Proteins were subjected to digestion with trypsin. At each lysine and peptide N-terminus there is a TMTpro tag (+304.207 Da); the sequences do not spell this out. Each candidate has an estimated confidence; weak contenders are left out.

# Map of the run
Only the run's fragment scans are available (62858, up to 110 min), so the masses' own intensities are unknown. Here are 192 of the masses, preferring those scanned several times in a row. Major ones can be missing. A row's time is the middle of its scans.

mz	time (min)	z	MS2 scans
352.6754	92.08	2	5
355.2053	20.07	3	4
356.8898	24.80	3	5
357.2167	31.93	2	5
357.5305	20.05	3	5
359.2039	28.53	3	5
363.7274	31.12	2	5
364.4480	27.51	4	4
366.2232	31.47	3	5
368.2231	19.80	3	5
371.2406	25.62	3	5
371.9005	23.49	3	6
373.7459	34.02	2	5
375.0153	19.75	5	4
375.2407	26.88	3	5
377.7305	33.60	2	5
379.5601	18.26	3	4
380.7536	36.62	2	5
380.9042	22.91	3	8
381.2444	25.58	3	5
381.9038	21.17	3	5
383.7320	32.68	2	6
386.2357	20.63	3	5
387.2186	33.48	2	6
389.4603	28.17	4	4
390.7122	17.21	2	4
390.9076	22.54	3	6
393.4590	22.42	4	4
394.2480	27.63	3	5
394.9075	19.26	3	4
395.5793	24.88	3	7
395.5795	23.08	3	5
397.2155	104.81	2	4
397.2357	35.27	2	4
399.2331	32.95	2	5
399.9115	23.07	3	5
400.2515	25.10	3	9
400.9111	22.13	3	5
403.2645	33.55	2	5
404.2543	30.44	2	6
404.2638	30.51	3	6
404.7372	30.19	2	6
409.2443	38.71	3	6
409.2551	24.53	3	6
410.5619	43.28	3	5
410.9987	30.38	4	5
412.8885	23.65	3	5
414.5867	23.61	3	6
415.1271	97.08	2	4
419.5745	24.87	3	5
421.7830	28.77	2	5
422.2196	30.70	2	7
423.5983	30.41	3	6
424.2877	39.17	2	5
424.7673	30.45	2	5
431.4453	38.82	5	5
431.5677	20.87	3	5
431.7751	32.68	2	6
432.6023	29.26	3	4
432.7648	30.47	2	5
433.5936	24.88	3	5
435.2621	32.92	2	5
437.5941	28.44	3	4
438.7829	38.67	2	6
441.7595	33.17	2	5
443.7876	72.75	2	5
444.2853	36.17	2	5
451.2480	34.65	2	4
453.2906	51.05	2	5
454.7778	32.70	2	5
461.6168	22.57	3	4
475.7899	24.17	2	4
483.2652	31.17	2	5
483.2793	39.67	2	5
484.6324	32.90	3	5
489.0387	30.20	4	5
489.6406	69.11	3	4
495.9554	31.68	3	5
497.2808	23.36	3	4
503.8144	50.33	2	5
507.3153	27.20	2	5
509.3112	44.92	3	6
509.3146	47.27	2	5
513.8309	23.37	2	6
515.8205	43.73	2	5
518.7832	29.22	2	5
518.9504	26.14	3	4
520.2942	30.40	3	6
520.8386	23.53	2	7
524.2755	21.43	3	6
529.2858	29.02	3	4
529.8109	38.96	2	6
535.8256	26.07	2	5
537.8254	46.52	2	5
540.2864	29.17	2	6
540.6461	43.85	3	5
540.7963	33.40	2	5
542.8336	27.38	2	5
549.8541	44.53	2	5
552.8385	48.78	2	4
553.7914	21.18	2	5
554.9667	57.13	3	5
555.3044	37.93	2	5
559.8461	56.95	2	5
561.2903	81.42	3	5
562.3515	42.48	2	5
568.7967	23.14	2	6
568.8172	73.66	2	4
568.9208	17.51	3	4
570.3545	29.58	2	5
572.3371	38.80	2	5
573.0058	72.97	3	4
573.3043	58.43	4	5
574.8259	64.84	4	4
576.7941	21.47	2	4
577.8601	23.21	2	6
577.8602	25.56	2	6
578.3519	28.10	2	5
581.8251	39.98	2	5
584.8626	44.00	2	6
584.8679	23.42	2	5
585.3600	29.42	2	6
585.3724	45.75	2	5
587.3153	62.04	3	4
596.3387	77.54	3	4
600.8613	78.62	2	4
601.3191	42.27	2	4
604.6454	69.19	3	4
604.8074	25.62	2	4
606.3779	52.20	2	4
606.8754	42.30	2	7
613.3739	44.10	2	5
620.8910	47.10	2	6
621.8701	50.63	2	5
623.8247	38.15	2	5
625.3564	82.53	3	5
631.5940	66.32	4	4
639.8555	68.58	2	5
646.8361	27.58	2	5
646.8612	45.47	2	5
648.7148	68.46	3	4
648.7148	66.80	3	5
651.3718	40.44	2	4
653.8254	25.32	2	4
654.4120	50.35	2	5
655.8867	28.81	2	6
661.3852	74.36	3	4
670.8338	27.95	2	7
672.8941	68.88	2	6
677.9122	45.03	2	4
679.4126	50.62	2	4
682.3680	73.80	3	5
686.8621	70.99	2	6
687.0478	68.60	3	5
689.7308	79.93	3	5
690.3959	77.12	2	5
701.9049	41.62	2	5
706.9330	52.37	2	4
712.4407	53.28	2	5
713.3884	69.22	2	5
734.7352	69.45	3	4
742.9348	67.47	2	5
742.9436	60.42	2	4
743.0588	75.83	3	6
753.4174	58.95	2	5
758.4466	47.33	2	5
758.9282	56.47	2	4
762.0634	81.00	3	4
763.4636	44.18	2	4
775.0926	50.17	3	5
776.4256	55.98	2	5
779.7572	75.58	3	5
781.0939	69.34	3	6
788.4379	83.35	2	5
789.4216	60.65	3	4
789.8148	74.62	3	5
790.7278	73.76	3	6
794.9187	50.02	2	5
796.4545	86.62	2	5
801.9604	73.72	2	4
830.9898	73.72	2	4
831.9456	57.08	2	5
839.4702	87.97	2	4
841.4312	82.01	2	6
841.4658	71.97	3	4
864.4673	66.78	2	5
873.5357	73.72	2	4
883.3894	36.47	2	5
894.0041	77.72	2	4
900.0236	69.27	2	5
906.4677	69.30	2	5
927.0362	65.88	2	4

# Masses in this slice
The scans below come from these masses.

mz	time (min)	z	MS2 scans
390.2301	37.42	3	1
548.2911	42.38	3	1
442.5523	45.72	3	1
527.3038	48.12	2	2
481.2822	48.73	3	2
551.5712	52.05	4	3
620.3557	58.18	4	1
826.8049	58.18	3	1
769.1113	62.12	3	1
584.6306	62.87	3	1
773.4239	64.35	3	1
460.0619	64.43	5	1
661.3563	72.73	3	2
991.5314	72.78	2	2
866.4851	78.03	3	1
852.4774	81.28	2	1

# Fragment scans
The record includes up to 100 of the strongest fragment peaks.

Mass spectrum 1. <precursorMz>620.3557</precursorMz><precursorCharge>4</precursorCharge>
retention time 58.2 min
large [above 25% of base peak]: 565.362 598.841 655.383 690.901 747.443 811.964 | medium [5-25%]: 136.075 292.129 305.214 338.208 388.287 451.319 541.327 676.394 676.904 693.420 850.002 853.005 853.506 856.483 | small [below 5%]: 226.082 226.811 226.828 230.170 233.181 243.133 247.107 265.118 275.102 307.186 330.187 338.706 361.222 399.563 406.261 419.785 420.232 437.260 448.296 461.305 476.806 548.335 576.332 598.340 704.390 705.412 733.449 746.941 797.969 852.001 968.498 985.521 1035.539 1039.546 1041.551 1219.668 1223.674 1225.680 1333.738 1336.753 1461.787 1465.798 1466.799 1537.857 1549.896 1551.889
Call: TKGGEDLALEYQNK - very strong
Fragment matches:
- 136.075: immonium Y
- 243.133: internal-LE
- 292.129: internal-YQ
- 305.214: tag ion
- 406.261: b1
- 419.785: b2^2+
- 420.232: y4-NH3^2+
- 448.296: b3^2+
- 451.319: y1
- 476.806: b4^2+
- 541.327: b5^2+
- 548.335: y2-NH3
- 565.362: y2
- 598.841: b6^2+
- 655.383: b7^2+
- 676.394: y3-NH3
- 690.901: b8^2+
- 693.420: y3
- 747.443: b9^2+
- 811.964: b10^2+
- 856.483: y4
- 968.498: y5-NH3
- 985.521: y5

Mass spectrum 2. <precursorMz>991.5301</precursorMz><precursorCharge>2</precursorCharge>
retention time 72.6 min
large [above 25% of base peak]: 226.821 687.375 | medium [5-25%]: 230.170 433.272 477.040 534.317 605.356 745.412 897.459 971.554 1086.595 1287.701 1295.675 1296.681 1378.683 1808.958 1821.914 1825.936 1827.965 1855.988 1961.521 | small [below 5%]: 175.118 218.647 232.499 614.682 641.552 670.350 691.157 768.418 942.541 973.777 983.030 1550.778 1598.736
Call: QTAYELGLDPASLSGR - very strong
Fragment matches:
- 175.118: y1
- 433.272: b1
- 534.317: b2
- 605.356: b3
- 670.350: y7-NH3
- 687.375: y7
- 768.418: b4
- 897.459: b5
- 1295.675: b9
- 1296.681: b9 13C

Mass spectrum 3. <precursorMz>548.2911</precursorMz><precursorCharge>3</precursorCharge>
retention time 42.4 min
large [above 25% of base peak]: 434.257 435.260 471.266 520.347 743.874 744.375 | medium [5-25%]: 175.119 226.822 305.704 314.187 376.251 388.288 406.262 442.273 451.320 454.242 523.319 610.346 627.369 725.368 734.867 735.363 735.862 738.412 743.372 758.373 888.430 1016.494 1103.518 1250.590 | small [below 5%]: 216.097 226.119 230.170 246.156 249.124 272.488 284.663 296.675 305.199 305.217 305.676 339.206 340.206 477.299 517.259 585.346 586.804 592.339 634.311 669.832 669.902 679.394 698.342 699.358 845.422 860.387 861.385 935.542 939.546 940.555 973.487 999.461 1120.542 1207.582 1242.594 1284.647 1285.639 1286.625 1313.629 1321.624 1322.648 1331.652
Call: AFSQYDRPQAR - very strong
Fragment matches:
- 175.119: y1
- 246.156: y2
- 305.676: y5-NH3^2+
- 314.187: y5^2+
- 376.251: b1
- 454.242: y4-NH3
- 471.266: y4
- 517.259: y8^2+
- 523.319: b2
- 586.804: b7^2+
- 592.339: b3-H2O
- 610.346: b3
- 627.369: y5
- 634.311: y10^2+
- 699.358: b9^2+
- 725.368: y6-NH3
- 738.412: b4
- 888.430: y7-NH3
- 999.461: b6-NH3
- 1016.494: b6
- 1103.518: y9-NH3
- 1120.542: y9
- 1250.590: y10-NH3

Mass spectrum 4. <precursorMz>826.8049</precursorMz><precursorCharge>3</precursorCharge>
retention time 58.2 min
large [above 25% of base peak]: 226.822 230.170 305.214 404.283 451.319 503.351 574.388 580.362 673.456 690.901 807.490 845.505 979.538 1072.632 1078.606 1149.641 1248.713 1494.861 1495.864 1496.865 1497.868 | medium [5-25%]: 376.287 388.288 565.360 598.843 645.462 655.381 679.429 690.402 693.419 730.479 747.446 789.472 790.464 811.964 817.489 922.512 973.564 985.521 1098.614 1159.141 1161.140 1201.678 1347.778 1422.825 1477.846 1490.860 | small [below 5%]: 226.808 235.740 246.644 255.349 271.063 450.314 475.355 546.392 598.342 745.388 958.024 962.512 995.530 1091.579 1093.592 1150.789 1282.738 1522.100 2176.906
Same neutral mass as scan 1, in a different charge state and at about the same time. The peaks in common include scan 1's b7^2+, b8^2+, b9^2+, b10^2+, y1, y2, y3 and y5.
Call: TKGGEDLALEYQNK - strong
Fragment matches:
- 305.214: tag ion
- 451.319: y1
- 565.360: y2
- 598.843: b6^2+
- 655.381: b7^2+
- 690.901: b8^2+
- 693.419: y3
- 747.446: b9^2+
- 811.964: b10^2+
- 985.521: y5
- 1098.614: y6
- 1282.738: y8
Another precursor seems to contribute: VVAVGDQVEK, charge 2, m/z 826.50; its peaks: b2 503.351, b3 574.388, y2 580.362, b4 673.456, y3 679.429, b5 730.479, y4 807.490, b6 845.505, y5 922.512, b7 973.564, y6 979.538, b8 1072.632, y7 1078.606, y8 1149.641, b9 1201.678, y9 1248.713

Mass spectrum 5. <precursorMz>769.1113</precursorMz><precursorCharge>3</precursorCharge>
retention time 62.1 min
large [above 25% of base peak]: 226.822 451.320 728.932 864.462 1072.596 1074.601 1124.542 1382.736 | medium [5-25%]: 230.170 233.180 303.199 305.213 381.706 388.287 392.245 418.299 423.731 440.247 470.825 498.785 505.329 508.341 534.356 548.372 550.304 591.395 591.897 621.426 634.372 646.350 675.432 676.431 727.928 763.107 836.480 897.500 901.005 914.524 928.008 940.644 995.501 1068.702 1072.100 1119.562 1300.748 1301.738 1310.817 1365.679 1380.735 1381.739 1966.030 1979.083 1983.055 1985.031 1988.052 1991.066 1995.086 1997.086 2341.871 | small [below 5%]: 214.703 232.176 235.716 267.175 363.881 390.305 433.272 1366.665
Call: SIETEMELQGKK - very strong
Fragment matches:
- 305.213: tag ion
- 392.245: b1
- 451.320: y1
- 470.825: y3^2+
- 505.329: b2
- 591.395: y5^2+
- 634.372: b3
- 763.107: parent-H2O^3+
- 836.480: y9^2+
- 864.462: b5
- 901.005: y10^2+
- 928.008: b11^2+
- 940.644: y3
- 995.501: b6
- 1068.702: y4
- 1124.542: b7
- 1310.817: y6
- 1365.679: b9

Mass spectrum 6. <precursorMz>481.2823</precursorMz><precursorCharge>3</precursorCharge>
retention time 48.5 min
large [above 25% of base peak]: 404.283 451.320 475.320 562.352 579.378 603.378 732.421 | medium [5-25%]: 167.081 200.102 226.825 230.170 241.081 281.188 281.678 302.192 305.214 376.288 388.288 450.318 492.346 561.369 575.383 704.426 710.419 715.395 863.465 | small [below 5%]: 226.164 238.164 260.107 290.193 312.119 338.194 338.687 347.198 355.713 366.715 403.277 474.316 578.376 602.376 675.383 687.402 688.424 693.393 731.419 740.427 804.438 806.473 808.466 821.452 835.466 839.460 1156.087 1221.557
Call: VAQEMQK - very strong
Fragment matches:
- 200.102: internal-AQ
- 226.164: y1^2+
- 260.107: internal-MQ
- 281.678: y2-NH3^2+
- 290.193: y2^2+
- 305.214: tag ion
- 347.198: y3-NH3^2+
- 355.713: y3^2+
- 376.288: a1
- 404.283: b1
- 451.320: y1
- 475.320: b2
- 561.369: y2-H2O
- 562.352: y2-NH3
- 575.383: a3
- 579.378: y2
- 603.378: b3
- 693.393: y3-NH3
- 704.426: a4
- 710.419: y3
- 715.395: b4-NH3
- 732.421: b4
- 821.452: y4-H2O
- 835.466: a5
- 839.460: y4
- 863.465: b5

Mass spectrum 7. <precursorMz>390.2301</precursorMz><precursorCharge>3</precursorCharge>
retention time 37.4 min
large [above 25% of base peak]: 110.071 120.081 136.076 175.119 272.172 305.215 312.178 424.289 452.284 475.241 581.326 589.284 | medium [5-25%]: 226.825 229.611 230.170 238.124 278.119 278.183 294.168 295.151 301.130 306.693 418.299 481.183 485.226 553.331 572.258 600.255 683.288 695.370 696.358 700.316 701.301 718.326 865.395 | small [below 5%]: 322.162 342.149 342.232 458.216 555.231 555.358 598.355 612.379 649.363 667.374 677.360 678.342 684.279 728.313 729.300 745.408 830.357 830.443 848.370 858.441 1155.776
Call: LHGVADPR - strong
Fragment matches:
- 110.071: immonium H
- 175.119: y1
- 272.172: y2
- 278.183: b2^2+
- 305.215: tag ion
- 306.693: b3^2+
- 418.299: b1
- 555.358: b2
- 612.379: b3

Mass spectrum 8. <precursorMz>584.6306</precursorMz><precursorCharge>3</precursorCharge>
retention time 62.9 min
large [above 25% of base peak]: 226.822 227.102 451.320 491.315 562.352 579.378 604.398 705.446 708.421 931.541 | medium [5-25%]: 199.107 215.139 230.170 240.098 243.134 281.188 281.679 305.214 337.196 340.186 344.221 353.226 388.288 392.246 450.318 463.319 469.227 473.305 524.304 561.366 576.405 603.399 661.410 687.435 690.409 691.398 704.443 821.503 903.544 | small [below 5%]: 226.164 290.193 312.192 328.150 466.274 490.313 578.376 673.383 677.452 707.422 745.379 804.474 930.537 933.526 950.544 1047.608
Call: none found
Seems to contain ions of: SVITPEIEQK, charge 3, m/z 584.68; its peaks: y1 451.320, b2 491.315, y2 579.378, b3 604.398, b4 705.446, y3 708.421, y4 821.503, b6 931.541, y5 950.544, y6 1047.608

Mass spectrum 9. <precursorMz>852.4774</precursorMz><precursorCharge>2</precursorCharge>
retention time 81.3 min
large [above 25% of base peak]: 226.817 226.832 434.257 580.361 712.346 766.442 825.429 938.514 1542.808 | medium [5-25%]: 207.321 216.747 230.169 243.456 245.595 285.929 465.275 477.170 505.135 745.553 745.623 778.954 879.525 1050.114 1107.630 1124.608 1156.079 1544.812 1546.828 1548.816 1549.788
Call: EYDLLWKE - very strong
Fragment matches:
- 434.257: b1
- 580.361: y2
- 712.346: b3
- 766.442: y3
- 778.954: b7^2+
- 825.429: b4
- 879.525: y4
- 938.514: b5
- 1107.630: y6

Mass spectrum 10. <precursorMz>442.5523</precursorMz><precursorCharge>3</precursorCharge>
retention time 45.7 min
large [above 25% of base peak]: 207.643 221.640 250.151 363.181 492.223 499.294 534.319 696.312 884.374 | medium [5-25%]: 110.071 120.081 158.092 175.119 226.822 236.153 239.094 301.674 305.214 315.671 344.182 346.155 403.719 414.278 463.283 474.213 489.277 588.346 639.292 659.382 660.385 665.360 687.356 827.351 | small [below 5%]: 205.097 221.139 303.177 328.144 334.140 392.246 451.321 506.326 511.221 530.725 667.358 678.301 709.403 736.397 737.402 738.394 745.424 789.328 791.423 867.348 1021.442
Call: HGMGFEGMR - very strong
Fragment matches:
- 110.071: immonium H
- 120.081: immonium F
- 158.092: y1-NH3
- 175.119: y1
- 205.097: internal-GF
- 221.640: b1^2+
- 250.151: b2^2+
- 305.214: tag ion
- 315.671: b3^2+
- 334.140: internal-GFE
- 344.182: b4^2+
- 346.155: y3-NH3
- 363.181: y3
- 414.278: a1
- 474.213: y4-H2O
- 492.223: y4
- 499.294: b2
- 639.292: y5
- 678.301: y6-H2O
- 687.356: b4
- 696.312: y6
- 827.351: y7
- 867.348: y8-NH3
- 884.374: y8
Another precursor seems to contribute: SAAMAVSVQR, charge 3, m/z 441.92; its peaks: y2 303.177, b2 463.283, y4 489.277, b3 534.319, y5 588.346, y6 659.382, b4 665.360, b5 736.397

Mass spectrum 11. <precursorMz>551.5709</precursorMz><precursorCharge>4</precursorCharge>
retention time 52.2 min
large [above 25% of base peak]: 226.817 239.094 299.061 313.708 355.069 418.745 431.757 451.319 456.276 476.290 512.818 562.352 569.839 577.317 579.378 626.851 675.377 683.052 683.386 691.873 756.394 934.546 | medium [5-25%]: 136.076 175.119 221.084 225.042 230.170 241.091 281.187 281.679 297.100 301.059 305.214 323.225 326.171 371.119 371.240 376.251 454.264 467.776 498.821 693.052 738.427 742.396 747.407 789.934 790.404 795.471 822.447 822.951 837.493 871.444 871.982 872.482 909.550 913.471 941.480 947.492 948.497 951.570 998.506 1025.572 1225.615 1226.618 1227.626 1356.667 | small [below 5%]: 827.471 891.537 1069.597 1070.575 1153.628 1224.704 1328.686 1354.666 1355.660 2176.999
Call: RVGGSTYQVPVEVRPVR - very strong
Fragment matches:
- 136.076: immonium Y
- 175.119: y1
- 305.214: tag ion
- 313.708: y5^2+
- 326.171: internal-PVE
- 371.240: y3
- 431.757: b6^2+
- 467.776: y8-NH3^2+
- 476.290: y8^2+
- 577.317: b8^2+
- 626.851: b9^2+
- 675.377: b10^2+
- 738.427: y6-NH3
- 822.447: y15^2+
- 822.951: y15^2+ 13C
- 837.493: y7-NH3
- 871.982: y16^2+
- 872.482: y16^2+ 13C
- 934.546: y8-NH3
- 951.570: y8
- 1025.572: b7
- 1153.628: b8

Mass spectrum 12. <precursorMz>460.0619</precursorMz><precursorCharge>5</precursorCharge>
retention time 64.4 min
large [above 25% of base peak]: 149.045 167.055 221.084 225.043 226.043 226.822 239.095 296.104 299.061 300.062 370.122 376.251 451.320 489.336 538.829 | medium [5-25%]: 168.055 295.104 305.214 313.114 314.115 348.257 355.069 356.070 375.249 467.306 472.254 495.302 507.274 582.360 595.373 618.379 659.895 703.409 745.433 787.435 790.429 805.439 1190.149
Call: ALEGDTSEIGRPAIMK - very strong
Fragment matches:
- 305.214: tag ion
- 348.257: a1
- 376.251: b1
- 451.320: y1
- 489.336: b2
- 538.829: y7^2+
- 582.360: y2
- 595.373: y8^2+
- 618.379: b3
- 659.895: y9^2+
- 703.409: y10^2+
- 790.429: b5

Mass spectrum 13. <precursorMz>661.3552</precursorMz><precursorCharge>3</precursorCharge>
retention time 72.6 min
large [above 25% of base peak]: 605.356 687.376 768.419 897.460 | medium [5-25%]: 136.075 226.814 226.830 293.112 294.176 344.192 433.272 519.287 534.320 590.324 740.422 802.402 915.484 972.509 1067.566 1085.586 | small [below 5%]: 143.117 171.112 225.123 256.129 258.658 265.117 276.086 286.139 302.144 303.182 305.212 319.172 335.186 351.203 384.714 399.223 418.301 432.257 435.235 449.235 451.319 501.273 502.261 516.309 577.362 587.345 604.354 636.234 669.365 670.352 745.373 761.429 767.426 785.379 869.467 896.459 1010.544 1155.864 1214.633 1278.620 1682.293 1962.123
Same neutral mass as scan 2, at another charge and at about the same time. Recurring here: that scan's b1, b2, b3, b4, b5 and y7.
Call: QTAYELGLDPASLSGR - very strong
Fragment matches:
- 136.075: immonium Y
- 143.117: internal-LG-CO
- 171.112: internal-LG
- 256.129: internal-PAS
- 265.117: internal-YE-CO
- 286.139: internal-GLD
- 293.112: internal-YE
- 302.144: y3-NH3
- 305.212: tag ion
- 319.172: y3
- 335.186: y7-H2O^2+
- 344.192: y7^2+
- 399.223: internal-LGLD
- 432.257: y4
- 433.272: b1
- 501.273: y5-H2O
- 502.261: y5-NH3
- 516.309: b2-H2O
- 519.287: y5
- 534.320: b2
- 577.362: a3
- 587.345: b3-H2O
- 590.324: y6
- 605.356: b3
- 669.365: y7-H2O
- 670.352: y7-NH3
- 687.376: y7
- 740.422: a4
- 768.419: b4
- 785.379: y8-NH3
- 802.402: y8
- 869.467: a5
- 897.460: b5
- 915.484: y9
- 972.509: y10
- 1010.544: b6
- 1067.566: b7
- 1085.586: y11
- 1214.633: y12

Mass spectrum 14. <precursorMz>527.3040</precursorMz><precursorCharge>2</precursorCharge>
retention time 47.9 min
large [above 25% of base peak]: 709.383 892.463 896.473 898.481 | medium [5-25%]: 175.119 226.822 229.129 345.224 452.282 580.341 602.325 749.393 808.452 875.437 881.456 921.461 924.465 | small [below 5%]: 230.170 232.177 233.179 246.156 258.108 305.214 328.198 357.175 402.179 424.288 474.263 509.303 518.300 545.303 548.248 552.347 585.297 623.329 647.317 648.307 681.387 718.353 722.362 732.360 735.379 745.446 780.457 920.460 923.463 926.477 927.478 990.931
Call: FGAEVAR - very strong
Fragment matches:
- 175.119: y1
- 229.129: y2-NH3
- 246.156: y2
- 258.108: internal-GAE
- 305.214: tag ion
- 328.198: y3-NH3
- 345.224: y3
- 357.175: internal-GAEV
- 424.288: a1
- 452.282: b1
- 474.263: y4
- 509.303: b2
- 518.300: parent-H2O^2+
- 545.303: y5
- 552.347: a3
- 580.341: b3
- 585.297: y6-NH3
- 602.325: y6
- 681.387: a4
- 709.383: b4
- 780.457: a5
- 808.452: b5

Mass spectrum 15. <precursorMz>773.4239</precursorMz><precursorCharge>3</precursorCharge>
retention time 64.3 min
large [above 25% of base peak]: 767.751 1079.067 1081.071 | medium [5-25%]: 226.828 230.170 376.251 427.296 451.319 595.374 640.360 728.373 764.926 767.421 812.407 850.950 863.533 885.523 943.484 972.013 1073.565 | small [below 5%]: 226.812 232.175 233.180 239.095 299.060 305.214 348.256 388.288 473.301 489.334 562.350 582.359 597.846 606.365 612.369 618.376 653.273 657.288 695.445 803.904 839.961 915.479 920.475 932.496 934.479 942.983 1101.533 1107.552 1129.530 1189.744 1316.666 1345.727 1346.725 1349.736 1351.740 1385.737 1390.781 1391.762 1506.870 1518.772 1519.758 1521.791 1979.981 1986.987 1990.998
Against scan 12, this peptide measures about 21.98 Da heavier. Recurring here: that scan's b1, b2, b3, y1, y2 and y8^2+. Shifted by that mass: that scan's b5 to 812.407.
Call: ALEGDTSEIGRPAIMK and a sodium ion in place of a proton (+21.982 Da), position not fixed by the fragments - strong
Fragment matches:
- 305.214: tag ion
- 348.256: a1
- 376.251: b1
- 451.319: y1
- 489.334: b2
- 582.359: y2
- 595.374: y8^2+
- 618.376: b3
- 695.445: y3
- 728.373: b11^2+
- 767.421: parent-H2O^3+
- 767.751: parent-NH3^3+
- 803.904: b13-NH3^2+
- 812.407: b5
- 850.950: y13^2+
- 863.533: y5
- 915.479: y14^2+
- 934.479: b15^2+
- 972.013: y15^2+
- 1101.533: a8
- 1129.530: b8
- 1189.744: y8
- 1506.870: y11

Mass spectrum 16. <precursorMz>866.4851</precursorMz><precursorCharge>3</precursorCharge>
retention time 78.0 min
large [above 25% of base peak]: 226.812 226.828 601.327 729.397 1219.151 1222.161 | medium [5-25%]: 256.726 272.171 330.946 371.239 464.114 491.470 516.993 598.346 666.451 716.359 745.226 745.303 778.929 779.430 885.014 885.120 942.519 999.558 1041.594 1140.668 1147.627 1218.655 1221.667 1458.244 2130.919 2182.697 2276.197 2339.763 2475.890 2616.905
Call: SENQKFDVVLIDTEVPR - very strong
Fragment matches:
- 272.171: y2
- 371.239: y3
- 598.346: b5^2+
- 601.327: y5
- 716.359: y6
- 729.397: b7^2+
- 778.929: b8^2+
- 779.430: b8^2+ 13C
- 885.014: b10^2+
- 942.519: y8
- 1041.594: y9
- 1140.668: y10

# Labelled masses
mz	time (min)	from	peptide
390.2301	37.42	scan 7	LHGVADPR
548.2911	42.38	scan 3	AFSQYDRPQAR
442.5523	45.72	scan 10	HGMGFEGMR
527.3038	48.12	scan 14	FGAEVAR
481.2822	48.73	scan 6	VAQEMQK
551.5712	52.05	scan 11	RVGGSTYQVPVEVRPVR
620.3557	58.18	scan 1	TKGGEDLALEYQNK
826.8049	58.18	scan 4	TKGGEDLALEYQNK
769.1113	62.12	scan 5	SIETEMELQGKK
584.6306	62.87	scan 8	unknown
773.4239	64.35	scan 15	ALEGDTSEIGRPAIMK and a sodium ion in place of a proton (+21.982 Da), position not fixed by the fragments
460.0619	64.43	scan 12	ALEGDTSEIGRPAIMK
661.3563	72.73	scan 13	QTAYELGLDPASLSGR
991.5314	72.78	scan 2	QTAYELGLDPASLSGR
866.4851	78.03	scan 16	SENQKFDVVLIDTEVPR
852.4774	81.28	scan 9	EYDLLWKE